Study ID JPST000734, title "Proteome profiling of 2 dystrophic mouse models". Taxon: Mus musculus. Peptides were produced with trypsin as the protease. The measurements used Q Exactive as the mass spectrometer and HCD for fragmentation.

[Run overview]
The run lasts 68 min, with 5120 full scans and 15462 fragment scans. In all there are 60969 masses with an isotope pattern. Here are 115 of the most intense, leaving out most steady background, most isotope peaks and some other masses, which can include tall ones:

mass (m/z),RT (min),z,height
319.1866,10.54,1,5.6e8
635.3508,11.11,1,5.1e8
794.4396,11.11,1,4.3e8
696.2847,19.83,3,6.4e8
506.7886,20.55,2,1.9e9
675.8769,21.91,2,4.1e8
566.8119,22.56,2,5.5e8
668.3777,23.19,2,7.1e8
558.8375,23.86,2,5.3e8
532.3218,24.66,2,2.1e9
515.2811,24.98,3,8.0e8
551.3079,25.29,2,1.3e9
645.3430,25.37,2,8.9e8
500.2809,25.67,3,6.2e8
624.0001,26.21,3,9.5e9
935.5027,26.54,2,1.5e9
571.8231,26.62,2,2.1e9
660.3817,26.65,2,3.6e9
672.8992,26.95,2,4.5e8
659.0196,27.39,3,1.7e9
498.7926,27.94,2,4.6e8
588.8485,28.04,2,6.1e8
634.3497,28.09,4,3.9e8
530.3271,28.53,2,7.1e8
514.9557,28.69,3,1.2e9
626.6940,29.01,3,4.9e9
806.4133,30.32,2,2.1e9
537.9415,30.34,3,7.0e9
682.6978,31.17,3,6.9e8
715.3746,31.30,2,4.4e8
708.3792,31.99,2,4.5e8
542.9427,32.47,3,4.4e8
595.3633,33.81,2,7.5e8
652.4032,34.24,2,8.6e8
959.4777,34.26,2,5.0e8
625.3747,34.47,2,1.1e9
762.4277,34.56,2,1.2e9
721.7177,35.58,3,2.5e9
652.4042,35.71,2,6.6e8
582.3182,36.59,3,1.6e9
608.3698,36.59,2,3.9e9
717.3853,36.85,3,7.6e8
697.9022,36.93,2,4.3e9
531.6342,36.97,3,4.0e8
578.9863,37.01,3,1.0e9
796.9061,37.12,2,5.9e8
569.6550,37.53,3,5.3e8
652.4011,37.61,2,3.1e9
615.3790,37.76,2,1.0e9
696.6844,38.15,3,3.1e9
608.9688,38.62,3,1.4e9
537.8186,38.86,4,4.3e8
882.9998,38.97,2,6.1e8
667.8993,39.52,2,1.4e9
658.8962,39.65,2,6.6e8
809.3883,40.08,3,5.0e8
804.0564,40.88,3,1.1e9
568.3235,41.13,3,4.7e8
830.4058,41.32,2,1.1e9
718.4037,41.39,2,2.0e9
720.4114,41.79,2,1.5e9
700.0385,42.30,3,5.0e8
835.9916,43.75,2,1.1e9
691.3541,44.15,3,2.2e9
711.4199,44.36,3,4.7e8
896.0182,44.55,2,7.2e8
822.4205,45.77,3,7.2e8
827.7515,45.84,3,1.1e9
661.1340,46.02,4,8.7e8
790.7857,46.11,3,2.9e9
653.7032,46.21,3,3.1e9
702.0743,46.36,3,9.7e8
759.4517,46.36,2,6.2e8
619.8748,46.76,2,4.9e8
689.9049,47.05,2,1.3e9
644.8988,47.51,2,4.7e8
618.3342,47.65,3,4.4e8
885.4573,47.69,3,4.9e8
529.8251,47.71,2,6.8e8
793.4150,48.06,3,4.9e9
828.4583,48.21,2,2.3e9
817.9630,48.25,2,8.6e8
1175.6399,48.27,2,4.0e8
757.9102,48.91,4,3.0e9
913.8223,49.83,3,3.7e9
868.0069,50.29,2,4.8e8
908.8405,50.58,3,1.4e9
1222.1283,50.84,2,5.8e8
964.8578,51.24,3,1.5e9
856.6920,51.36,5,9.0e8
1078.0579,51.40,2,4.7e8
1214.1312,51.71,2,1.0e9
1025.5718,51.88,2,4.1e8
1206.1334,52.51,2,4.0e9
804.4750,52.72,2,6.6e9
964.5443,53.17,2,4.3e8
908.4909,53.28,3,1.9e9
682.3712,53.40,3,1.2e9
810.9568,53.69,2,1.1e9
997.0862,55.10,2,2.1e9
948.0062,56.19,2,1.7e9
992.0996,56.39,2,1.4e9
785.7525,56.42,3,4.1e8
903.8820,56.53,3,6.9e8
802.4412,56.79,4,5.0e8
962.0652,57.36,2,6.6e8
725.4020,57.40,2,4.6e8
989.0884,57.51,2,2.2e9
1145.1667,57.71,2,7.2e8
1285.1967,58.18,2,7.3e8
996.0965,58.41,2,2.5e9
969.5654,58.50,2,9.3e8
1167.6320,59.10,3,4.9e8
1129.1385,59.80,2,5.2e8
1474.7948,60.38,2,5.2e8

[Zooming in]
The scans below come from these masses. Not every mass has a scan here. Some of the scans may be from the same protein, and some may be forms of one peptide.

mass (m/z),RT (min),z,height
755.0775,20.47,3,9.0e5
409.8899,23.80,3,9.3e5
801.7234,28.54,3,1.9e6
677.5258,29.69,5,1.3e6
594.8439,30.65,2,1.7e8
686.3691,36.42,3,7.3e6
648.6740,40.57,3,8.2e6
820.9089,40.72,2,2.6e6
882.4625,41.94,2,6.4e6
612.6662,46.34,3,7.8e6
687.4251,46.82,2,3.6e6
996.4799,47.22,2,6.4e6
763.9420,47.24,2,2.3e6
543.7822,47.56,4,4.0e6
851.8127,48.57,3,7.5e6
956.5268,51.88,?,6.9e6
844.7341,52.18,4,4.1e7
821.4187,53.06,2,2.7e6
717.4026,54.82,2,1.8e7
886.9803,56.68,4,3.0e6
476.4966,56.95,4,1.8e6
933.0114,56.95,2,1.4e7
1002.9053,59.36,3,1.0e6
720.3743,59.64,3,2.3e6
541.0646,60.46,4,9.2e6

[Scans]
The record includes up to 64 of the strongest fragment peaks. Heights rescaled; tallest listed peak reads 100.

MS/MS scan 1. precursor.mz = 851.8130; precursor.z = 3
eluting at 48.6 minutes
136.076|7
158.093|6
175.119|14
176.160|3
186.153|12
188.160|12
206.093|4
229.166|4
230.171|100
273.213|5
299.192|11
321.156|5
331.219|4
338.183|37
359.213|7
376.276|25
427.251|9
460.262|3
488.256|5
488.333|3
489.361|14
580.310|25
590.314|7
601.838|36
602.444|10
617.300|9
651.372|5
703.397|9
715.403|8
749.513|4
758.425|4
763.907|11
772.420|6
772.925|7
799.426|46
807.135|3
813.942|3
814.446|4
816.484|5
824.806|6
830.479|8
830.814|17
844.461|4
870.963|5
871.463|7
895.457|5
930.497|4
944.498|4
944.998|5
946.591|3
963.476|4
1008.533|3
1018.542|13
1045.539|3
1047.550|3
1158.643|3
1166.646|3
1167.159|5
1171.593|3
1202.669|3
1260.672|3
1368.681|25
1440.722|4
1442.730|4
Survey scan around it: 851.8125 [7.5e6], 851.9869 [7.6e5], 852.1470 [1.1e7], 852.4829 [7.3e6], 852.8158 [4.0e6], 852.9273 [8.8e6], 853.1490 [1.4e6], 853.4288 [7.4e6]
Peptide call: [TMT6plex]-EEELK[TMT6plex]DVQNM[Oxidation]NFLLK[TMT6plex]
Assignment confidence: 99%
From: Kinectin (Ktn1, Q61595)
Ions assigned:
376.276	y1 +K[TMT6plex]
489.361	y2 +L
602.444	y3 +L
749.513	y4 +F
359.213	b1 +[TMT6plex]-E
488.256	b2 +E
617.300	b3 +E
1202.669	b6 +LK[TMT6plex]D
601.838	b6++
651.372	b7++ +V
715.403	b8++ +Q
772.420	b9++ +N
946.591	y6-CH4SO
763.907	b9-NH3++
331.219	a1
460.262	a2
830.479	precursor-CH4SO+++
230.171	intact tag
772.925	b9++ M+1
830.814	precursor-CH4SO+++ M+1

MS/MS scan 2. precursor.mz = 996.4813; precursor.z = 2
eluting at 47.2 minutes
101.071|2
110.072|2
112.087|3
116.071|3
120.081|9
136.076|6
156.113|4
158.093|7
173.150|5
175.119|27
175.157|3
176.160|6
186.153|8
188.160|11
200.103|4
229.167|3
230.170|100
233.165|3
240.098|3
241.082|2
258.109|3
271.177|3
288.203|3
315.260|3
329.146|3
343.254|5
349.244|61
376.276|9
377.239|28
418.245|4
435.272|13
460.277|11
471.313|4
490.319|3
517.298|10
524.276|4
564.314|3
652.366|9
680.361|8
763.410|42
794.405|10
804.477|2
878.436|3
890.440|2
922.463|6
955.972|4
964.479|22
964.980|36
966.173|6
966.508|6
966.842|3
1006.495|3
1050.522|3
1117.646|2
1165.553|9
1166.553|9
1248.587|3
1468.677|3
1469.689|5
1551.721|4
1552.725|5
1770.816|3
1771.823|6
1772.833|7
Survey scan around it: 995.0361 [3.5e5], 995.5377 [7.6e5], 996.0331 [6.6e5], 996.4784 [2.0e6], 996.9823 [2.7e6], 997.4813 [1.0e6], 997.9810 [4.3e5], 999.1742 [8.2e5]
Peptide call: [TMT6plex]-FM[Oxidation]GYNQQDAQEFLR
Assignment confidence: 99%
From: Ubiquitin carboxyl-terminal hydrolase 2 (Usp2, O88623)
Ions assigned:
175.119	y1 +R
288.203	y2 +L
435.272	y3 +F
564.314	y4 +E
763.410	y6 +AQ
878.436	y7 +D
1006.495	y8 +Q
1248.587	y10 +NQ
1468.677	y12 +GY
377.239	b1 +[TMT6plex]-F
524.276	b2 +M[Oxidation]
158.093	y1-NH3
271.177	y2-NH3
418.245	y3-NH3
1551.721	y13-CH4SO
460.277	b2-CH4SO
517.298	b3-CH4SO
680.361	b4-CH4SO
794.405	b5-CH4SO
922.463	b6-CH4SO
1050.522	b7-CH4SO
1165.553	b8-CH4SO
349.244	a1
964.479	precursor-CH4SO++
329.146	AQE internal
101.071	imm. Q
112.087	imm. R-NH3
120.081	imm. F
136.076	imm. Y
230.170	intact tag
964.980	precursor-CH4SO++ M+1
1166.553	b8-CH4SO M+1
1469.689	y12 M+1
1552.725	y13-CH4SO M+1

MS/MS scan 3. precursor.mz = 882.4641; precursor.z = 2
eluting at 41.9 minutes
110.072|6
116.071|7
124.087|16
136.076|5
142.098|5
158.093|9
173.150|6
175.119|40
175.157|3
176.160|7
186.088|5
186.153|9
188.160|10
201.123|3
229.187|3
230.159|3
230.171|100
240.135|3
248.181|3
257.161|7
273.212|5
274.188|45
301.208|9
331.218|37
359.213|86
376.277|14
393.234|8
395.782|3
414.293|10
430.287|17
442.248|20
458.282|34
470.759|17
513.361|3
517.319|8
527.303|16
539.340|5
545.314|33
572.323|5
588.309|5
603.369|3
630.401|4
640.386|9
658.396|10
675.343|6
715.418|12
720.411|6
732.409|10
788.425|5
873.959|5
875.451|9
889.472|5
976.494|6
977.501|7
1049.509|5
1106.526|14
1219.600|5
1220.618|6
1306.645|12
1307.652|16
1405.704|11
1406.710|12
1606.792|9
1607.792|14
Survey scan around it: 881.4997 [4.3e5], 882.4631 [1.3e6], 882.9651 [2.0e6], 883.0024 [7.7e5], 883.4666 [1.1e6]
Peptide call: [TMT6plex]-EVSLGC[Carbamidomethyl]TLSGQEVR
Assignment confidence: 99%
From: Beta-2-syntrophin (Sntb2, Q61235)
Ions assigned:
175.119	y1 +R
274.188	y2 +V
588.309	y5 +GQE
675.343	y6 +S
788.425	y7 +L
889.472	y8 +T
1049.509	y9 +C[Carbamidomethyl]
1106.526	y10 +G
1219.600	y11 +L
1306.645	y12 +S
1405.704	y13 +V
359.213	b1 +[TMT6plex]-E
458.282	b2 +V
545.314	b3 +S
658.396	b4 +L
715.418	b5 +G
875.451	b6 +C[Carbamidomethyl]
976.494	b7 +T
158.093	y1-NH3
257.161	y2-NH3
527.303	b3-H2O
640.386	b4-H2O
331.218	a1
430.287	a2
517.319	a3
630.401	a4
186.088	GQ internal
201.123	SL internal
230.171	intact tag
977.501	b7 M+1
1307.652	y12 M+1
1406.710	y13 M+1

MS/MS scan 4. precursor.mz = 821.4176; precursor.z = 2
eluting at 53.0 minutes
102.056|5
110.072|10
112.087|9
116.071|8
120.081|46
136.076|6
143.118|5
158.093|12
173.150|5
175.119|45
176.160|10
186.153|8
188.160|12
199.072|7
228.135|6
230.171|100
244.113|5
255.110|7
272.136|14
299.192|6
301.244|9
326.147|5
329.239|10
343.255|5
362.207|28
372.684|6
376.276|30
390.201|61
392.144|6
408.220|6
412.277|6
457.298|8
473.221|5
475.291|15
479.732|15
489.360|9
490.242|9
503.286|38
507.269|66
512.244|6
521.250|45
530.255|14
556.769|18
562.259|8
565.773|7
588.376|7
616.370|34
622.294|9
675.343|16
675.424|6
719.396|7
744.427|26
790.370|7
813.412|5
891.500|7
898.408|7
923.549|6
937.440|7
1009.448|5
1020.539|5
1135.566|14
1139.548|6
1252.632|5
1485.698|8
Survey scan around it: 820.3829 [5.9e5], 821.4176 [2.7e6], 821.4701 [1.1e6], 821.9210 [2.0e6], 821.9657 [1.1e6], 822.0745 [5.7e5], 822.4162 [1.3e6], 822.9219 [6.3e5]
Peptide call: [TMT6plex]-C[Carbamidomethyl]LIQFEDFANR
Assignment confidence: 99%
From: NADP-dependent malic enzyme (Me1, P06801)
Ions assigned:
175.119	y1 +R
507.269	y4 +FAN
622.294	y5 +D
898.408	y7 +FE
1139.548	y9 +IQ
1252.632	y10 +L
390.201	b1 +[TMT6plex]-C[Carbamidomethyl]
503.286	b2 +L
616.370	b3 +I
744.427	b4 +Q
891.500	b5 +F
1020.539	b6 +E
1135.566	b7 +D
158.093	y1-NH3
272.136	y2-NH3
490.242	y4-NH3
362.207	a1
475.291	a2
588.376	a3
392.144	FED internal
102.056	imm. E
112.087	imm. R-NH3
120.081	imm. F
230.171	intact tag

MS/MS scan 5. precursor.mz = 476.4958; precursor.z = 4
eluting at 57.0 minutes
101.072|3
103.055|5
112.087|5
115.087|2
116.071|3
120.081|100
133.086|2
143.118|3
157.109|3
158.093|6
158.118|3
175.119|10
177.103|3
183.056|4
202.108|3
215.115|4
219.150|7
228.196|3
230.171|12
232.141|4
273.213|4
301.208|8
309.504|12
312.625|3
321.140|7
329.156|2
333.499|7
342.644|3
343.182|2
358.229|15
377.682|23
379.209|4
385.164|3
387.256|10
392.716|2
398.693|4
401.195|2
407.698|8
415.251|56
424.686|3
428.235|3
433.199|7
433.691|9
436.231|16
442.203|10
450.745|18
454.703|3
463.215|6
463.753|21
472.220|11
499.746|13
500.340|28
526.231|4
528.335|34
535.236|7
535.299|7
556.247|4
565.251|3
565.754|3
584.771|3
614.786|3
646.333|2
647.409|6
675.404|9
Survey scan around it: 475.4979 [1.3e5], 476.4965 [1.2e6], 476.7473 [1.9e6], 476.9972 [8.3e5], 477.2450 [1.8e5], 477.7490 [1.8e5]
Peptide call: [TMT6plex]-AGGLFVADEIQVGFGR plus a calcium ion in place of two protons (+37.947 Da), site not determined
Assignment confidence: 90%
From: 5-phosphohydroxy-L-lysine phospho-lyase (Phykpl, Q8R1K4)
Ions assigned:
175.119	y1 +R
232.141	y2 +G
379.209	y3 +F
436.231	y4 +G
535.299	y5 +V
472.220	y8++ +E[Cation:Ca]IQ
565.251	y10++ +AD
614.786	y11++ +V
301.208	b1 +[TMT6plex]-A
358.229	b2 +G
415.251	b3 +G
528.335	b4 +L
675.404	b5 +F
157.109	y1-H2O
158.093	y1-NH3
215.115	y2-NH3
646.333	y6-NH3
463.215	y8-H2O++
556.247	y10-H2O++
273.213	a1
387.256	a3
500.340	a4
647.409	a5
101.072	imm. Q
112.087	imm. R-NH3
120.081	imm. F
230.171	intact tag
565.754	y10++ M+1

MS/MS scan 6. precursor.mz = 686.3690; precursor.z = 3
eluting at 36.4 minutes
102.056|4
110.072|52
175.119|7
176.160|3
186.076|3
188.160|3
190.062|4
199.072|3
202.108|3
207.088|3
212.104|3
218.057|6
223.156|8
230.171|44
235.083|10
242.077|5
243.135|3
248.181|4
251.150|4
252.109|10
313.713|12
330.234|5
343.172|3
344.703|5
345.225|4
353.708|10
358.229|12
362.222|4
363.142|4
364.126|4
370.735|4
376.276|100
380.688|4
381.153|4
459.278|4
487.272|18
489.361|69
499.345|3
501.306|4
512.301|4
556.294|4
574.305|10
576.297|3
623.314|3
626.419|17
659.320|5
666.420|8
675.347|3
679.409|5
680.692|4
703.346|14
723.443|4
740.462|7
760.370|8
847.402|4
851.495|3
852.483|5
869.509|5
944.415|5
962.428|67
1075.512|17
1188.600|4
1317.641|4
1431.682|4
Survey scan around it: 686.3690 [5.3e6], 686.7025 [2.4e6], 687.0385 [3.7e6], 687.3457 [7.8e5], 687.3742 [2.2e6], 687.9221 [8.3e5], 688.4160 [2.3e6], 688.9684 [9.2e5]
Peptide call: [TMT6plex]-QESEGSDLLENHIK[TMT6plex]
Assignment confidence: 99%
From: Intermembrane lipid transfer protein VPS13C (Vps13c, Q8BX70)
Ions assigned:
376.276	y1 +K[TMT6plex]
489.361	y2 +I
626.419	y3 +H
313.713	y3++
740.462	y4 +N
370.735	y4++
869.509	y5 +E
358.229	b1 +[TMT6plex]-Q
487.272	b2 +E
574.305	b3 +S
703.346	b4 +E
760.370	b5 +G
847.402	b6 +S
962.428	b7 +D
1075.512	b8 +L
1188.600	b9 +L
1317.641	b10 +E
1431.682	b11 +N
723.443	y4-NH3
362.222	y4-NH3++
851.495	y5-H2O
852.483	y5-NH3
556.294	b3-H2O
944.415	b7-H2O
330.234	a1
459.278	a2
675.347	a4
680.692	precursor-NH3+++
223.156	HI-CO internal
243.135	LE internal
251.150	HI internal
252.109	NH internal
363.142	ENH-H2O internal
381.153	ENH internal
102.056	imm. E
110.072	imm. H
230.171	intact tag

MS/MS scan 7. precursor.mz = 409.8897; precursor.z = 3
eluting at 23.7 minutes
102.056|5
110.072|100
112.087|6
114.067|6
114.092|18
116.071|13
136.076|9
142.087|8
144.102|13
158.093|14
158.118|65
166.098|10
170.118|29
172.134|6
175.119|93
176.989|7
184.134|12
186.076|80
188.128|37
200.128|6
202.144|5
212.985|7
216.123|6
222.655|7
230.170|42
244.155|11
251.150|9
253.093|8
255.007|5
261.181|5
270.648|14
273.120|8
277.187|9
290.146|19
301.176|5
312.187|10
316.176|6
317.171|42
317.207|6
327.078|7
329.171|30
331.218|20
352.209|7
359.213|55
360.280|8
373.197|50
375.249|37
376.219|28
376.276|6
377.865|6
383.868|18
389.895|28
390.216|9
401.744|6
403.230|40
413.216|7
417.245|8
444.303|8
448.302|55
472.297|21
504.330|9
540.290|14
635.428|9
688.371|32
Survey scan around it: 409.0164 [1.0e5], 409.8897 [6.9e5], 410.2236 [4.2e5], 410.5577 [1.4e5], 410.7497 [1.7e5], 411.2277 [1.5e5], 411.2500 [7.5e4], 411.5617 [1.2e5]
Peptide call: [TMT6plex]-EITDHLDR
Assignment confidence: 99%
From: Neurogenic locus notch homolog protein 3 (Notch3, Q61982)
Ions assigned:
175.119	y1 +R
290.146	y2 +D
403.230	y3 +L
540.290	y4 +H
270.648	y4++
359.213	b1 +[TMT6plex]-E
472.297	b2 +I
688.371	b4 +TD
413.216	b5++ +H
158.093	y1-NH3
273.120	y2-NH3
331.218	a1
444.303	a2
102.056	imm. E
110.072	imm. H
112.087	imm. R-NH3
230.170	intact tag

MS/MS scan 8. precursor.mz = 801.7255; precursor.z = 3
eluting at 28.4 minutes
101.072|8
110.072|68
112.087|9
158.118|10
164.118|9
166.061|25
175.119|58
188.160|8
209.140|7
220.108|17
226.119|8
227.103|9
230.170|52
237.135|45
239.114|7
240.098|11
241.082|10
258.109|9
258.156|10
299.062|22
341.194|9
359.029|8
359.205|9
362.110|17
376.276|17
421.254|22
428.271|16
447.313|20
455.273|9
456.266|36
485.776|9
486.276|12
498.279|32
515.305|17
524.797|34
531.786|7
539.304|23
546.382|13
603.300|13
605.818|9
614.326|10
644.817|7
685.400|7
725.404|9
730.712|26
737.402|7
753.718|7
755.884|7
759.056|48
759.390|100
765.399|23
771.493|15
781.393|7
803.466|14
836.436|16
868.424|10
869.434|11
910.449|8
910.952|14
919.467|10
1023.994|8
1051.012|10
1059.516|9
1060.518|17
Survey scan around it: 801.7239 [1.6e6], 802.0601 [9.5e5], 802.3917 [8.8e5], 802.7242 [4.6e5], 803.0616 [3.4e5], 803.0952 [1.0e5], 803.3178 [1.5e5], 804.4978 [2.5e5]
Peptide call: [TMT6plex]-PEM[Oxidation]PEAM[Oxidation]EQEEVNIPSRR
Assignment confidence: 90%
From: Isoform 2 of Methionine adenosyltransferase 2 subunit beta (Mat2b, Q99LB6-2)
Ions assigned:
175.119	y1 +R
515.305	y4 +PSR
258.156	y4++
421.254	y7++ +VNI
485.776	y8++ +E
614.326	y10++ +QE
456.266	b2 +[TMT6plex]-PE
603.300	b3 +M[Oxidation]
498.279	y4-NH3
725.404	y6-NH3
605.818	y10-NH3++
539.304	b3-CH4SO
765.399	b5-CH4SO
836.436	b6-CH4SO
428.271	a2
341.194	PSR internal
101.072	imm. Q
112.087	imm. R-NH3
230.170	intact tag

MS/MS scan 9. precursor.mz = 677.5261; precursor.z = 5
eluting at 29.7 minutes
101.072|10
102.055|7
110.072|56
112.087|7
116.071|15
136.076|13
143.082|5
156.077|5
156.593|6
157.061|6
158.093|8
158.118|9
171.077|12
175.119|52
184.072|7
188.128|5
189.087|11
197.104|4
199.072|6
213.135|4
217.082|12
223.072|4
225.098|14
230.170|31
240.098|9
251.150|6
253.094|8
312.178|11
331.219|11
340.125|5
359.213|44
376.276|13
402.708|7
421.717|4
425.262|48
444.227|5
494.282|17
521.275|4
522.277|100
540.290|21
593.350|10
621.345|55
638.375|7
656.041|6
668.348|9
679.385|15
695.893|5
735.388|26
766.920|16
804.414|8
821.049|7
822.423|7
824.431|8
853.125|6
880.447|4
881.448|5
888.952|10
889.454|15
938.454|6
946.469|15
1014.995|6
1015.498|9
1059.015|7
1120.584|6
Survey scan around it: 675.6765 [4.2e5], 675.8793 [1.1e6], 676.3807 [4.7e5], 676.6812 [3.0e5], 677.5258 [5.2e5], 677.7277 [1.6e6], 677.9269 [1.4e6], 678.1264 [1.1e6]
Peptide call: [TMT6plex]-EYVNSTSEESHDEDE[Methyl]IRPVQQQDLHR
Assignment confidence: 75%
Not ruled out: [TMT6plex]-EYVNSTSEESHDEDEIR[Methyl]PVQQQDLHR, probability 10%
From: Outer mitochondrial transmembrane helix translocase (Atad1, Q9D5T0)
Ions assigned for the first candidate:
175.119	y1 +R
312.178	y2 +H
156.593	y2++
425.262	y3 +L
213.135	y3++
540.290	y4 +D
668.348	y5 +Q
1120.584	y9
766.920	y12++ +E[Methyl]IR
824.431	y13++ +D
888.952	y14++ +E
946.469	y15++ +D
1014.995	y16++ +H
821.049	y20+++
359.213	b1 +[TMT6plex]-E
522.277	b2 +Y
621.345	b3 +V
735.388	b4 +N
822.423	b5 +S
158.093	y1-NH3
880.447	y14-NH3++
804.414	b5-H2O
331.219	a1
494.282	a2
593.350	a3
171.077	ST-H2O internal
189.087	ST internal
197.104	SH-CO internal
199.072	SE-H2O internal
217.082	SE internal
225.098	SH internal
251.150	LH internal
253.094	HD internal
340.125	SHD internal
101.072	imm. Q
102.055	imm. E
110.072	imm. H
112.087	imm. R-NH3
136.076	imm. Y
230.170	intact tag
889.454	y14++ M+1
1015.498	y16++ M+1

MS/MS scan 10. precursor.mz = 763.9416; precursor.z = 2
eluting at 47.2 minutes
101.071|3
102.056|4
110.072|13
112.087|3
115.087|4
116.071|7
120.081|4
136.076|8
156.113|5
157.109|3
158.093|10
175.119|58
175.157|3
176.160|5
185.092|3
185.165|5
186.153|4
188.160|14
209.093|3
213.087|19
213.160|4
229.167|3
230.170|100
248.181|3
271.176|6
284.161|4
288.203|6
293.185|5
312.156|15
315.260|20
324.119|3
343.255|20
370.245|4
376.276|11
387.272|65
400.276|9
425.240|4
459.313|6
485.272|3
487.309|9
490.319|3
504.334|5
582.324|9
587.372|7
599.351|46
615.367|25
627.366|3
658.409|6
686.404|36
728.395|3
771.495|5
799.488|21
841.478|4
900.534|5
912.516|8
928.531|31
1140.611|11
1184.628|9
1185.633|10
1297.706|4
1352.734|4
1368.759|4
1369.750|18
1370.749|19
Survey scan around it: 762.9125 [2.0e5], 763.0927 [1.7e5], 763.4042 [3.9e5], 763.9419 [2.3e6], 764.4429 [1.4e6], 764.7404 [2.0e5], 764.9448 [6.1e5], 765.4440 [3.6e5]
Peptide call: [TMT6plex]-LGSQAIEPDVLR
Assignment confidence: 99%
From: WD repeat- and FYVE domain-containing protein 4 (Wdfy4, E9Q2M9)
Ions assigned:
175.119	y1 +R
288.203	y2 +L
387.272	y3 +V
599.351	y5 +PD
728.395	y6 +E
841.478	y7 +I
912.516	y8 +A
1184.628	y11 +GSQ
343.255	b1 +[TMT6plex]-L
400.276	b2 +G
487.309	b3 +S
615.367	b4 +Q
686.404	b5 +A
799.488	b6 +I
928.531	b7 +E
1140.611	b9 +PD
157.109	y1-H2O
158.093	y1-NH3
271.176	y2-NH3
370.245	y3-NH3
485.272	y4-NH3
582.324	y5-NH3
315.260	a1
459.313	a3
587.372	a4
658.409	a5
771.495	a6
900.534	a7
185.092	PD-CO internal
185.165	VL-CO internal
213.087	PD internal
213.160	VL internal
312.156	PDV internal
425.240	PDVL internal
101.071	imm. Q
102.056	imm. E
112.087	imm. R-NH3
230.170	intact tag
1185.633	y11 M+1

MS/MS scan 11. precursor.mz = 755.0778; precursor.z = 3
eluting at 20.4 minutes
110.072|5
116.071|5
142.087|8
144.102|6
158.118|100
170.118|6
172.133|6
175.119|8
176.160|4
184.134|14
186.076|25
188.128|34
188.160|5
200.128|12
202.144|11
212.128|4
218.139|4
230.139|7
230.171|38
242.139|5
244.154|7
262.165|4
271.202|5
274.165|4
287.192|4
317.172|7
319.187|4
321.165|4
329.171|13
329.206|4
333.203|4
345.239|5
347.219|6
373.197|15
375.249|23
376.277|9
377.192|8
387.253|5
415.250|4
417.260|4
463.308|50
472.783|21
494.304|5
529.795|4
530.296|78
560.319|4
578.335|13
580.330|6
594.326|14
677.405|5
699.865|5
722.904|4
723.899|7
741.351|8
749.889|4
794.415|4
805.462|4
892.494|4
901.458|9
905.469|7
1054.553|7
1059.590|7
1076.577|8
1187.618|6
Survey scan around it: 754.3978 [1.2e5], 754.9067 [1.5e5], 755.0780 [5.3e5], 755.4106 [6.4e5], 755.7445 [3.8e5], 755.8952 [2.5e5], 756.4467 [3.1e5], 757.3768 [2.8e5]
Peptide call: [TMT6plex]-GQGK[TMT6plex]DDQPSSGAVDSK[TMT6plex]
Assignment confidence: 99%
From: Rho GTPase-activating protein 18 (Arhgap18, Q8K0Q5)
Ions assigned:
376.277	y1 +K[TMT6plex]
463.308	y2 +S
578.335	y3 +D
677.405	y4 +V
805.462	y6 +GA
892.494	y7 +S
1076.577	y9 +PS
287.192	b1 +[TMT6plex]-G
415.250	b2 +Q
472.783	b5++ +GK[TMT6plex]D
1059.590	b6 +D
530.296	b6++
594.326	b7++ +Q
560.319	y3-H2O
1187.618	y10-NH3
749.889	b11-NH3++
387.253	a2
230.171	intact tag

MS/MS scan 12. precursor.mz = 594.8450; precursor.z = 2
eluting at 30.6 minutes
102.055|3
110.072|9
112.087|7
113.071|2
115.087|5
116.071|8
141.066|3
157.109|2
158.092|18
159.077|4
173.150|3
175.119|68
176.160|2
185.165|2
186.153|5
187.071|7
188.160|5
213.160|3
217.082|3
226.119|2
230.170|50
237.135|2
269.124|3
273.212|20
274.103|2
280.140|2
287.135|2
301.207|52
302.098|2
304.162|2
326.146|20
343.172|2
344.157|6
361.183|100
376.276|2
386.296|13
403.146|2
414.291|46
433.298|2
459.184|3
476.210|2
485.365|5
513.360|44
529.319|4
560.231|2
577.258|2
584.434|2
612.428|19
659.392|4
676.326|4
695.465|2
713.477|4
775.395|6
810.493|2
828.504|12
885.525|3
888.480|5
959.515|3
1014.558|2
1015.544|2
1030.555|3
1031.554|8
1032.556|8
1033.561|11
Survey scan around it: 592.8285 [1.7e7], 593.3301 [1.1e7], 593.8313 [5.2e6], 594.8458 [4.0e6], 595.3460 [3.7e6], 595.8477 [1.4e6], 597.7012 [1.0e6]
Peptide call: [TMT6plex]-AIVVTDGER
Assignment confidence: 99%
From: NADP-dependent malic enzyme (Me1, P06801)
Ions assigned:
175.119	y1 +R
304.162	y2 +E
361.183	y3 +G
476.210	y4 +D
577.258	y5 +T
676.326	y6 +V
775.395	y7 +V
888.480	y8 +I
301.207	b1 +[TMT6plex]-A
414.291	b2 +I
513.360	b3 +V
612.428	b4 +V
713.477	b5 +T
828.504	b6 +D
885.525	b7 +G
1014.558	b8 +E
157.109	y1-H2O
158.092	y1-NH3
287.135	y2-NH3
343.172	y3-H2O
344.157	y3-NH3
459.184	y4-NH3
560.231	y5-NH3
695.465	b5-H2O
810.493	b6-H2O
273.212	a1
386.296	a2
485.365	a3
584.434	a4
159.077	GE-CO internal
185.165	IV-CO internal
187.071	GE internal
213.160	IV internal
217.082	TD internal
274.103	TDG internal
302.098	DGE internal
403.146	TDGE internal
102.055	imm. E
112.087	imm. R-NH3
230.170	intact tag

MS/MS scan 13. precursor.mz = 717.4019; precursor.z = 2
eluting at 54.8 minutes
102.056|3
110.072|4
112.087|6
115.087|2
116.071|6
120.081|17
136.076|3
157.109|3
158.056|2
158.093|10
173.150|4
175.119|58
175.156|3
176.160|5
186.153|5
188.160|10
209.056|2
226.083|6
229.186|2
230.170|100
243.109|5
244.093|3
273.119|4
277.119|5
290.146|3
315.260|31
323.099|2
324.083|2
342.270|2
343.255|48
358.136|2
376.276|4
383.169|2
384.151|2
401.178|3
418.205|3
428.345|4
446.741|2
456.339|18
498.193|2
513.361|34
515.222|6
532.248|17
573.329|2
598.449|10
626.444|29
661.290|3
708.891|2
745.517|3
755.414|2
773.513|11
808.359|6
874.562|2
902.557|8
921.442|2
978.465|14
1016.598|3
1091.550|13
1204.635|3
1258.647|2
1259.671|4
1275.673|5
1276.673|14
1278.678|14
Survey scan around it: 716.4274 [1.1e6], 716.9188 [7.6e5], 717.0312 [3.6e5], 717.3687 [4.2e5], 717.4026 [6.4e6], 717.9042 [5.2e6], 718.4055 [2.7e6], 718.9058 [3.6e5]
Peptide call: [TMT6plex]-LLGIFENQDR
Assignment confidence: 99%
From: Diphosphoinositol polyphosphate phosphohydrolase 2 (Nudt4, Q8R2U6)
Ions assigned:
175.119	y1 +R
290.146	y2 +D
418.205	y3 +Q
532.248	y4 +N
661.290	y5 +E
808.359	y6 +F
921.442	y7 +I
978.465	y8 +G
1091.550	y9 +L
343.255	b1 +[TMT6plex]-L
456.339	b2 +L
513.361	b3 +G
626.444	b4 +I
773.513	b5 +F
902.557	b6 +E
1016.598	b7 +N
157.109	y1-H2O
158.093	y1-NH3
273.119	y2-NH3
401.178	y3-NH3
515.222	y4-NH3
315.260	a1
428.345	a2
598.449	a4
745.517	a5
874.562	a6
708.891	precursor-NH3++
226.083	EN-H2O internal
243.109	NQ internal
244.093	EN internal
277.119	FE internal
358.136	NQD internal
102.056	imm. E
112.087	imm. R-NH3
120.081	imm. F
230.170	intact tag

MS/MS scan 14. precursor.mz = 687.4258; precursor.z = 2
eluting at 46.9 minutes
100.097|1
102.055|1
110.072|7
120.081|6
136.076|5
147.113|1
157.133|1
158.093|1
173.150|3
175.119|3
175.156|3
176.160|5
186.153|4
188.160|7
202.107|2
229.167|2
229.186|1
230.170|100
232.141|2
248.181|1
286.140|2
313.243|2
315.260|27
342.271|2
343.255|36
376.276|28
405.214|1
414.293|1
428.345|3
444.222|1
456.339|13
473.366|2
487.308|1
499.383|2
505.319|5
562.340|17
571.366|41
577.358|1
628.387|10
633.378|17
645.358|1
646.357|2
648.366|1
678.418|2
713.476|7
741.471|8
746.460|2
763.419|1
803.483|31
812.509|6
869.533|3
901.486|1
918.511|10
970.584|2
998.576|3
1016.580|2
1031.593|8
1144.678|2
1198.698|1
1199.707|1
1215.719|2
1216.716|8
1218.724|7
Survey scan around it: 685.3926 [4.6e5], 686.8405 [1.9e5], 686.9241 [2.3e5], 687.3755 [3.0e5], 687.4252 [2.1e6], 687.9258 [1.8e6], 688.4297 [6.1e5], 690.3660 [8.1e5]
Peptide call: [TMT6plex]-IIDGLAGEK[TMT6plex]
Assignment confidence: 99%
From: von Willebrand factor A domain-containing protein 8 (Vwa8, Q8CC88)
Ions assigned:
376.276	y1 +K[TMT6plex]
505.319	y2 +E
562.340	y3 +G
633.378	y4 +A
746.460	y5 +L
803.483	y6 +G
918.511	y7 +D
1031.593	y8 +I
343.255	b1 +[TMT6plex]-I
456.339	b2 +I
571.366	b3 +D
628.387	b4 +G
741.471	b5 +L
812.509	b6 +A
869.533	b7 +G
998.576	b8 +E
487.308	y2-H2O
901.486	y7-NH3
315.260	a1
428.345	a2
713.476	a5
970.584	a8
678.418	precursor-H2O++
286.140	IDG internal
102.055	imm. E
230.170	intact tag

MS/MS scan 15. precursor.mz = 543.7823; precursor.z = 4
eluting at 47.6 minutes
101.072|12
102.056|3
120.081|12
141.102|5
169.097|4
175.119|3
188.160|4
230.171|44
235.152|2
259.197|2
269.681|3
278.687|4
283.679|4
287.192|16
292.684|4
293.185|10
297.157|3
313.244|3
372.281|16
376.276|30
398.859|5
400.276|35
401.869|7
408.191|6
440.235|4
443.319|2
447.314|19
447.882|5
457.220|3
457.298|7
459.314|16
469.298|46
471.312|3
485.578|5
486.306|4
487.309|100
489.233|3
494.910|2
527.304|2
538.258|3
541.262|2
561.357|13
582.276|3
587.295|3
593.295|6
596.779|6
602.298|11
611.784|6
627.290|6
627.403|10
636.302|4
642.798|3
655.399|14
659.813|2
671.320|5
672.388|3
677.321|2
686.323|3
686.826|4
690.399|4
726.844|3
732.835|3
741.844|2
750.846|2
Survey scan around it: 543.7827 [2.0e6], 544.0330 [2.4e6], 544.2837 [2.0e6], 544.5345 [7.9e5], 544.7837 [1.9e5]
Peptide call: [TMT6plex]-GLSPAQADSQFLENAK[TMT6plex] + a calcium ion in place of two protons (+37.947 Da) (site open)
Assignment confidence: 90%
From: Band 4.1-like protein 2 (Epb41l2, O70318)
Ions assigned:
376.276	y1 +K[TMT6plex]
447.314	y2 +A
561.357	y3 +N
602.298	y8++
659.813	y9++ +D
287.192	b1 +[TMT6plex]-G
400.276	b2 +L
487.309	b3 +S
655.399	b5 +PA
593.295	y8-H2O++
686.323	y10-H2O++
750.846	y11-NH3++
469.298	b3-H2O
259.197	a1
372.281	a2
459.314	a3
627.403	a5
141.102	PA-CO internal
169.097	PA internal
297.157	PAQ internal
101.072	imm. Q
120.081	imm. F
230.171	intact tag
686.826	y10-H2O++ M+1

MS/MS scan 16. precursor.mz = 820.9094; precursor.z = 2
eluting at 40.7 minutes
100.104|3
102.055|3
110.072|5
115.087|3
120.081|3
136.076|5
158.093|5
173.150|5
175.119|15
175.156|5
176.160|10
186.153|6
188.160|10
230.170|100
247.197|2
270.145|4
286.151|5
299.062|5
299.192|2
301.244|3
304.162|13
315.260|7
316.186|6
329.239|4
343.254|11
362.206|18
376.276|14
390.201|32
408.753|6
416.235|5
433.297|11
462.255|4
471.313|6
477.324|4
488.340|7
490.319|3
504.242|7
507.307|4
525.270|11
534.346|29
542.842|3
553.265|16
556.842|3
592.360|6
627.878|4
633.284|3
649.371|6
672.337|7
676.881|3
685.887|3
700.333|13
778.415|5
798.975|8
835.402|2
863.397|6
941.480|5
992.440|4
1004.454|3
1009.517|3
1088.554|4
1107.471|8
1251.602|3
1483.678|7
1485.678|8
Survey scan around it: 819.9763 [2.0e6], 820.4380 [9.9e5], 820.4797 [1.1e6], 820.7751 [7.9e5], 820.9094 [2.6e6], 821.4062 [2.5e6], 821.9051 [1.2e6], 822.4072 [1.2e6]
Peptide call: [TMT6plex]-C[Carbamidomethyl]YFYEDTGK[TMT6plex]
Assignment confidence: 99%
From: Neutrophil cytosol factor 4 (Ncf4, P97369)
Ions assigned:
376.276	y1 +K[TMT6plex]
433.297	y2 +G
534.346	y3 +T
649.371	y4 +D
778.415	y5 +E
941.480	y6 +Y
1088.554	y7 +F
1251.602	y8 +Y
390.201	b1 +[TMT6plex]-C[Carbamidomethyl]
553.265	b2 +Y
700.333	b3 +F
863.397	b4 +Y
992.440	b5 +E
1107.471	b6 +D
316.186	y4-H2O++
362.206	a1
525.270	a2
672.337	a3
835.402	a4
102.055	imm. E
120.081	imm. F
136.076	imm. Y
230.170	intact tag

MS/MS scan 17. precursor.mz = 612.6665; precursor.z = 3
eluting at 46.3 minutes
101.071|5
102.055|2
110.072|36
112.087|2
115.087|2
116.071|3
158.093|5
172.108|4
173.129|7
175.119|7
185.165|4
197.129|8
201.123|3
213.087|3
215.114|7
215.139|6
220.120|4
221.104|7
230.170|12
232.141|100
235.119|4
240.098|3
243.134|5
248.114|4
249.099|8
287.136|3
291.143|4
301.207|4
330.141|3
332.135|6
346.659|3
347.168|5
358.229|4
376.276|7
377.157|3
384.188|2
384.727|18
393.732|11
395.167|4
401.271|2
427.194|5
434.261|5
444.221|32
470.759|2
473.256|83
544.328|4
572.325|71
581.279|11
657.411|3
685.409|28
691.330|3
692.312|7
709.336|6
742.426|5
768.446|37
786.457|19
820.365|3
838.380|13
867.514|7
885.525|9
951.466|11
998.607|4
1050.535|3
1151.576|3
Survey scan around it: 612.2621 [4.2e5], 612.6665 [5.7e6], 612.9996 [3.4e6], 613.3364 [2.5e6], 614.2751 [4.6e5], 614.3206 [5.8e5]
Peptide call: [TMT6plex]-AGDVITVLEQHPDGR
Assignment confidence: 99%
From: Caskin-2 (Caskin2, Q8VHK1)
Ions assigned:
175.119	y1 +R
232.141	y2 +G
347.168	y3 +D
444.221	y4 +P
581.279	y5 +H
291.143	y5++
709.336	y6 +Q
838.380	y7 +E
951.466	y8 +L
1050.535	y9 +V
1151.576	y10 +T
301.207	b1 +[TMT6plex]-A
358.229	b2 +G
473.256	b3 +D
572.325	b4 +V
685.409	b5 +I
786.457	b6 +T
885.525	b7 +V
998.607	b8 +L
158.093	y1-NH3
215.114	y2-NH3
330.141	y3-NH3
427.194	y4-NH3
691.330	y6-H2O
692.312	y6-NH3
346.659	y6-NH3++
820.365	y7-H2O
768.446	b6-H2O
867.514	b7-H2O
544.328	a4
657.411	a5
173.129	TV-CO internal
197.129	IT-H2O internal
201.123	TV internal
213.087	PD internal
215.139	IT internal
235.119	HP internal
243.134	LE internal
377.157	EQH-H2O internal
395.167	EQH internal
101.071	imm. Q
102.055	imm. E
110.072	imm. H
112.087	imm. R-NH3
230.170	intact tag

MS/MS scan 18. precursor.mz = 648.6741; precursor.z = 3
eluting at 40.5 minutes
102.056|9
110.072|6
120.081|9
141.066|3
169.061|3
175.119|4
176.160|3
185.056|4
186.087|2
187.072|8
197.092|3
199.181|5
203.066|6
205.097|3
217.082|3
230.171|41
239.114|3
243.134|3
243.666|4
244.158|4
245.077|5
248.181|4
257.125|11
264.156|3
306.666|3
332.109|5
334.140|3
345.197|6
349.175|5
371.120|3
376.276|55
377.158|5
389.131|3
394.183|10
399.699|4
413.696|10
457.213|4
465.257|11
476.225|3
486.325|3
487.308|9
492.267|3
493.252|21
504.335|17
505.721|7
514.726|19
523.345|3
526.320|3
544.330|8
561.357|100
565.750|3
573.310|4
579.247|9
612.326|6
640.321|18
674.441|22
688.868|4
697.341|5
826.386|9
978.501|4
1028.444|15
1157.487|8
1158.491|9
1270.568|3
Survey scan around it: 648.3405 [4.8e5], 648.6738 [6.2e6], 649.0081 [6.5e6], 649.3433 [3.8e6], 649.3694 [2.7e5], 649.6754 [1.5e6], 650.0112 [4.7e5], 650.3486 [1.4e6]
Peptide call: [TMT6plex]-DTLPY[Phospho]EELQGLK[TMT6plex]
Assignment confidence: 35%
From: Serine/threonine-protein kinase Nek9 (Nek9, Q8K1R7), if the peptide is right
Ions assigned:
376.276	y1 +K[TMT6plex]
674.441	y4 +QGL
345.197	b1 +[TMT6plex]-D
1028.444	b6
1157.487	b7 +E
1270.568	b8 +L
102.056	imm. E
230.171	intact tag
1158.491	b7 M+1

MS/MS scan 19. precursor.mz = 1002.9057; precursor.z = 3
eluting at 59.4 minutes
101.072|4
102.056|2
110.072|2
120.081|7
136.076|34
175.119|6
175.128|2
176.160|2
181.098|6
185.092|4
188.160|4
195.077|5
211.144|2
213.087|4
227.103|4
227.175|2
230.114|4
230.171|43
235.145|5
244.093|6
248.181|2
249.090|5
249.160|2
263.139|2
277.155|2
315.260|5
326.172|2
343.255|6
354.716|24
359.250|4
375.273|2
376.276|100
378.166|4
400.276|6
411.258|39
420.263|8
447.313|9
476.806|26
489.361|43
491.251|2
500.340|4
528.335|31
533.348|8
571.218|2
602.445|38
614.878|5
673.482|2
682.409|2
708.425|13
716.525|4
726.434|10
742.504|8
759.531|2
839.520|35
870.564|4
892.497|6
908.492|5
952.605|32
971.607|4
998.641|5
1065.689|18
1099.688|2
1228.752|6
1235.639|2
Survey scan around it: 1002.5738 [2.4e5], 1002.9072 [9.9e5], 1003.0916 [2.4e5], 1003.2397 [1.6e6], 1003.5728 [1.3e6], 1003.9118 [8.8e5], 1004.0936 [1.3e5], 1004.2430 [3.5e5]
Peptide call: [TMT6plex]-IGQPTLLLYVDAGAETM[Oxidation]TQ[Deamidated]RLLK[TMT6plex]
Assignment confidence: 85%
Not ruled out: [TMT6plex]-IGQPTLLLYVDAGAETM[Oxidation]TQRLLK[TMT6plex] picked at isotope +1, probability 5%
From: Adenylate kinase isoenzyme 1 (Ak1, Q9R0Y5)
Ions assigned for the first candidate:
376.276	y1 +K[TMT6plex]
489.361	y2 +L
602.445	y3 +L
343.255	b1 +[TMT6plex]-I
400.276	b2 +G
528.335	b3 +Q
726.434	b5 +PT
839.520	b6 +L
952.605	b7 +L
1065.689	b8 +L
1228.752	b9 +Y
359.250	y1-NH3
870.564	y5-NH3
971.607	y6-NH3
708.425	b5-H2O
315.260	a1
500.340	a3
227.175	LL internal
235.145	YV-CO internal
244.093	DAG internal
249.090	TM[Oxidation] internal
249.160	LY-CO internal
263.139	YV internal
277.155	LY internal
378.166	YVD internal
491.251	LYVD internal
101.072	imm. Q
102.056	imm. E
136.076	imm. Y
230.171	intact tag

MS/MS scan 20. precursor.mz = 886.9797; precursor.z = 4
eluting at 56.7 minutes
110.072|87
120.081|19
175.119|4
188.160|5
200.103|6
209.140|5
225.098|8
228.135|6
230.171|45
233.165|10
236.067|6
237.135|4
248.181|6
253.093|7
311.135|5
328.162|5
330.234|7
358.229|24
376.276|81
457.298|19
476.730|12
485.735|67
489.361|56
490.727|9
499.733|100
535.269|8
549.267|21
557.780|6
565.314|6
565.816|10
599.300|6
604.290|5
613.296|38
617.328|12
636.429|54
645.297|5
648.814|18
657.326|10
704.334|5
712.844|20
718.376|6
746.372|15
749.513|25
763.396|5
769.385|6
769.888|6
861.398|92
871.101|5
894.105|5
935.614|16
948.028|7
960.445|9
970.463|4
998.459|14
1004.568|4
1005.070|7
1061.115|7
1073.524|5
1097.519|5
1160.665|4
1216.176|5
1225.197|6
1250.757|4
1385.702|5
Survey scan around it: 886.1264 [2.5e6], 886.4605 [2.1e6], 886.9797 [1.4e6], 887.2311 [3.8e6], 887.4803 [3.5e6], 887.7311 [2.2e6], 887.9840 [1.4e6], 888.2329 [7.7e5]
Peptide call: [TMT6plex]-QVC[Carbamidomethyl]EDHVQAQILPFREDSLDSVLFLK[TMT6plex]
Assignment confidence: 99%
From: Cullin-4A (Cul4a, Q3TCH7)
Ions assigned:
376.276	y1 +K[TMT6plex]
489.361	y2 +L
636.429	y3 +F
749.513	y4 +L
935.614	y6 +SV
1250.757	y9 +SLD
948.028	y14++
1004.568	y15++ +L
1061.115	y16++ +I
1160.665	y18++ +AQ
358.229	b1 +[TMT6plex]-Q
457.298	b2 +V
617.328	b3 +C[Carbamidomethyl]
746.372	b4 +E
861.398	b5 +D
998.459	b6 +H
499.733	b6++
1097.519	b7 +V
549.267	b7++
613.296	b8++ +Q
648.814	b9++ +A
712.844	b10++ +Q
769.385	b11++ +I
1216.176	y19-NH3++
490.727	b6-H2O++
604.290	b8-H2O++
704.334	b10-NH3++
330.234	a1
718.376	a4
970.463	a6
200.103	QA internal
209.140	HV-CO internal
225.098	DH-CO internal
228.135	VQ internal
237.135	HV internal
253.093	DH internal
328.162	QAQ internal
645.297	PFRED internal
110.072	imm. H
120.081	imm. F
230.171	intact tag
769.888	b11++ M+1
1005.070	y15++ M+1

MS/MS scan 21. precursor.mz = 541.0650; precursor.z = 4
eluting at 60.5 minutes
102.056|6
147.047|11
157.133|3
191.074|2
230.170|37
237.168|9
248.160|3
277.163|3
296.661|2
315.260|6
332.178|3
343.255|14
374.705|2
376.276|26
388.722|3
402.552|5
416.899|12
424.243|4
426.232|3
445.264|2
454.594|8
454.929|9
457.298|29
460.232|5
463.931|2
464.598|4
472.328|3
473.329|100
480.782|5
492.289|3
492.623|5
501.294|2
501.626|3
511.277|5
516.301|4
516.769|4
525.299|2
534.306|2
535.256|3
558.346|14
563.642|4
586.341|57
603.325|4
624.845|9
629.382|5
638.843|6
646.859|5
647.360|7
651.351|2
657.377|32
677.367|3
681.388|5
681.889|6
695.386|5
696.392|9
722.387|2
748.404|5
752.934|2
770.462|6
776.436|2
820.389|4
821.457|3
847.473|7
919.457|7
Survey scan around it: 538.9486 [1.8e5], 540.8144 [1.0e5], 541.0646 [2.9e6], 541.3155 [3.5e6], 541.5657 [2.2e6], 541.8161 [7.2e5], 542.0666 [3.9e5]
Peptide call: [TMT6plex]-INEAIVAVQAIIADPK[TMT6plex] and a calcium ion in place of two protons (+37.947 Da), position not fixed by the fragments
Assignment confidence: 90%
From: RNA transcription, translation and transport factor protein (RTRAF, Q9CQE8)
Ions assigned:
376.276	y1 +K[TMT6plex]
473.329	y2 +P
237.168	y2++
646.859	y10++
696.392	y11++ +V
752.934	y12++ +I
343.255	b1 +[TMT6plex]-I
457.298	b2 +N
586.341	b3 +E
657.377	b4 +A
770.462	b5 +I
315.260	a1
558.346	a3
629.382	a4
102.056	imm. E
230.170	intact tag
647.360	y10++ M+1

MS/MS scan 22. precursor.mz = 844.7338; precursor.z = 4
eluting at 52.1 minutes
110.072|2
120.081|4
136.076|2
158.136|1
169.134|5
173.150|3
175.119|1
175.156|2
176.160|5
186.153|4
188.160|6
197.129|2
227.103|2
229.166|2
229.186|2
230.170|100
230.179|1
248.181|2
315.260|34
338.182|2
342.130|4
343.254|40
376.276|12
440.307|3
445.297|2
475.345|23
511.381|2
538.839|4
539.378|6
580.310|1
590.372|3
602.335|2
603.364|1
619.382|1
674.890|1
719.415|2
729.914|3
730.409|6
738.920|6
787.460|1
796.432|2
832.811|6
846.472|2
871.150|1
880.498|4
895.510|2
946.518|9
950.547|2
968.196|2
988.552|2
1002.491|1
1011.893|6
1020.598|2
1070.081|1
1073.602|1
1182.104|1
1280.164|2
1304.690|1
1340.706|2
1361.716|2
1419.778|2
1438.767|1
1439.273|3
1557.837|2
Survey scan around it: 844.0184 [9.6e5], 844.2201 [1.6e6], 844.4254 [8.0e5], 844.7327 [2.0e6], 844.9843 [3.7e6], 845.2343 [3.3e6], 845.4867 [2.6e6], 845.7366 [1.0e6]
Peptide call: [TMT6plex]-IPVPEDK[TMT6plex]YTALVDQE[Methyl]EK[TMT6plex]EDVK[TMT6plex]
Assignment confidence: 70%
Not ruled out: [TMT6plex]-IPVPEDK[TMT6plex]YTALVDQEE[Methyl]K[TMT6plex]EDVK[TMT6plex], probability 20%
From: ATP synthase peripheral stalk subunit d, mitochondrial (Atp5pd, Q9DCX2)
Ions assigned for the first candidate:
376.276	y1 +K[TMT6plex]
475.345	y2 +V
590.372	y3 +D
719.415	y4 +E
538.839	y5++ +K[TMT6plex]
603.364	y6++ +E
674.890	y7++ +E[Methyl]
738.920	y8++ +Q
796.432	y9++ +D
988.552	y13++
1070.081	y14++ +Y
832.811	y15+++ +K[TMT6plex]
871.150	y16+++ +D
946.518	y18+++ +PE
1011.893	y20+++ +PV
343.254	b1 +[TMT6plex]-I
440.307	b2 +P
539.378	b3 +V
880.498	b6 +PED
619.382	b7++ +K[TMT6plex]
950.547	b13++
729.914	y8-H2O++
730.409	y8-NH3++
315.260	a1
511.381	a3
169.134	PV-CO internal
197.129	PV internal
227.103	PE internal
342.130	PED internal
602.335	EDK[TMT6plex] internal
895.510	PVPEDK[TMT6plex] internal
136.076	imm. Y
230.170	intact tag

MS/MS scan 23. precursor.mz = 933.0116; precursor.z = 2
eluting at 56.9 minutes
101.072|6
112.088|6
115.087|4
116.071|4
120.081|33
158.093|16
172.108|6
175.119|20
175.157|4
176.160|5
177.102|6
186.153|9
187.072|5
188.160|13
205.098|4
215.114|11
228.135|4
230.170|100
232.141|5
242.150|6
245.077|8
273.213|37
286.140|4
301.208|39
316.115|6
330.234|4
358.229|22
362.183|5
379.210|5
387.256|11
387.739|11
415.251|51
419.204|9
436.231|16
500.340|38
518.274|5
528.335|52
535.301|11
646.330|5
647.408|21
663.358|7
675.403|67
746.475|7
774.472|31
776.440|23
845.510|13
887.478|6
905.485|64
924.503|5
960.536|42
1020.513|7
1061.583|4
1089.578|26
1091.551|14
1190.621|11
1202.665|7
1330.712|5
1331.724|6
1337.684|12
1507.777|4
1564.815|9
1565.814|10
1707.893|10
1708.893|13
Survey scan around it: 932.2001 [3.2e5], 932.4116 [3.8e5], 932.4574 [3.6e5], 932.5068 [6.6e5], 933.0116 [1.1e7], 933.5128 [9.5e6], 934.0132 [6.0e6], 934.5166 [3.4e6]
Compared with scan 5, this peptide measures about 37.95 Da lighter. The peaks in common include scan 5's b3, b4, b5, y1, y2, y3, y4 and y5.
Peptide call: [TMT6plex]-AGGLFVADEIQVGFGR
Assignment confidence: 99%
From: 5-phosphohydroxy-L-lysine phospho-lyase (Phykpl, Q8R1K4)
Ions assigned:
175.119	y1 +R
232.141	y2 +G
379.210	y3 +F
436.231	y4 +G
535.301	y5 +V
663.358	y6 +Q
776.440	y7 +I
905.485	y8 +E
1020.513	y9 +D
1091.551	y10 +A
1190.621	y11 +V
1337.684	y12 +F
1564.815	y15 +GGL
301.208	b1 +[TMT6plex]-A
358.229	b2 +G
415.251	b3 +G
528.335	b4 +L
675.403	b5 +F
774.472	b6 +V
845.510	b7 +A
960.536	b8 +D
1089.578	b9 +E
1202.665	b10 +I
1330.712	b11 +Q
158.093	y1-NH3
215.114	y2-NH3
362.183	y3-NH3
419.204	y4-NH3
518.274	y5-NH3
646.330	y6-NH3
887.478	y8-H2O
273.213	a1
330.234	a2
387.256	a3
500.340	a4
647.408	a5
746.475	a6
1061.583	a9
924.503	precursor-NH3++
177.102	GF-CO internal
187.072	AD internal
205.098	GF internal
228.135	QV internal
242.150	IQ internal
245.077	DE internal
286.140	VAD internal
316.115	ADE internal
101.072	imm. Q
112.088	imm. R-NH3
120.081	imm. F
230.170	intact tag
1331.724	b11 M+1
1565.814	y15 M+1

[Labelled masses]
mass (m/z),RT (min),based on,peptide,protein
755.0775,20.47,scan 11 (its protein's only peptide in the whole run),[TMT6plex]-GQGK[TMT6plex]DDQPSSGAVDSK[TMT6plex],Arhgap18 (rests on one peptide)
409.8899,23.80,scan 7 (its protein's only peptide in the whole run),[TMT6plex]-EITDHLDR,Notch3 (rests on one peptide)
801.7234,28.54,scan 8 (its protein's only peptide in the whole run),[TMT6plex]-PEM[Oxidation]PEAM[Oxidation]EQEEVNIPSRR,Mat2b (rests on one peptide)
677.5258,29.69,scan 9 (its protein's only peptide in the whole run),[TMT6plex]-EYVNSTSEESHDEDE[Methyl]IRPVQQQDLHR (site uncertain),Atad1 (rests on one peptide)
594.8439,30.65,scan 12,[TMT6plex]-AIVVTDGER,Me1
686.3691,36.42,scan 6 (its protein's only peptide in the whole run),[TMT6plex]-QESEGSDLLENHIK[TMT6plex],Vps13c (rests on one peptide)
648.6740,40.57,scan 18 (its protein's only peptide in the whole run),[TMT6plex]-DTLPY[Phospho]EELQGLK[TMT6plex] (only a guess),"Nek9, if the peptide is right (rests on one peptide)"
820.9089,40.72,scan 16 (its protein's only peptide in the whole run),[TMT6plex]-C[Carbamidomethyl]YFYEDTGK[TMT6plex],Ncf4 (rests on one peptide)
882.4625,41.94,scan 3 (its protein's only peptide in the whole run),[TMT6plex]-EVSLGC[Carbamidomethyl]TLSGQEVR,Sntb2 (rests on one peptide)
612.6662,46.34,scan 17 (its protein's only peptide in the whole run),[TMT6plex]-AGDVITVLEQHPDGR,Caskin2 (rests on one peptide)
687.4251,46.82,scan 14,[TMT6plex]-IIDGLAGEK[TMT6plex],Vwa8
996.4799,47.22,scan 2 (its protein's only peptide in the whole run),[TMT6plex]-FM[Oxidation]GYNQQDAQEFLR,Usp2 (rests on one peptide)
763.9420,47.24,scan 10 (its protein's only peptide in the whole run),[TMT6plex]-LGSQAIEPDVLR,Wdfy4 (rests on one peptide)
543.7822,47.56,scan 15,"[TMT6plex]-GLSPAQADSQFLENAK[TMT6plex] plus a calcium ion in place of two protons (+37.947 Da), site not determined",Epb41l2
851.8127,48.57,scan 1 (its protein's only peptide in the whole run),[TMT6plex]-EEELK[TMT6plex]DVQNM[Oxidation]NFLLK[TMT6plex],Ktn1 (rests on one peptide)
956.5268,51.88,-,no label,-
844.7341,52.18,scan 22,[TMT6plex]-IPVPEDK[TMT6plex]YTALVDQE[Methyl]EK[TMT6plex]EDVK[TMT6plex] (site uncertain),Atp5pd
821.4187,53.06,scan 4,[TMT6plex]-C[Carbamidomethyl]LIQFEDFANR,Me1
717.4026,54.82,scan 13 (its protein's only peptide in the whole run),[TMT6plex]-LLGIFENQDR,Nudt4 (rests on one peptide)
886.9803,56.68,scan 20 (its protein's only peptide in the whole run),[TMT6plex]-QVC[Carbamidomethyl]EDHVQAQILPFREDSLDSVLFLK[TMT6plex],Cul4a (rests on one peptide)
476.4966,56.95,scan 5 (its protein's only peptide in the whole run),[TMT6plex]-AGGLFVADEIQVGFGR + a calcium ion in place of two protons (+37.947 Da) (site open),Phykpl (rests on one peptide)
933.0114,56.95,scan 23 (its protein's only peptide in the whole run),[TMT6plex]-AGGLFVADEIQVGFGR,Phykpl (rests on one peptide)
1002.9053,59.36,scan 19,[TMT6plex]-IGQPTLLLYVDAGAETM[Oxidation]TQ[Deamidated]RLLK[TMT6plex],Ak1
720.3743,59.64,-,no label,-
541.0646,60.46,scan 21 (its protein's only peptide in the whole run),"[TMT6plex]-INEAIVAVQAIIADPK[TMT6plex], carrying a calcium ion in place of two protons (+37.947 Da) at an undetermined site",RTRAF (rests on one peptide)

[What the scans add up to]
- Scans 4 and 12: 2 peptides of NADP-dependent malic enzyme (Me1, P06801). These scans cover residues 147-155 and 240-250 of its 572 residues.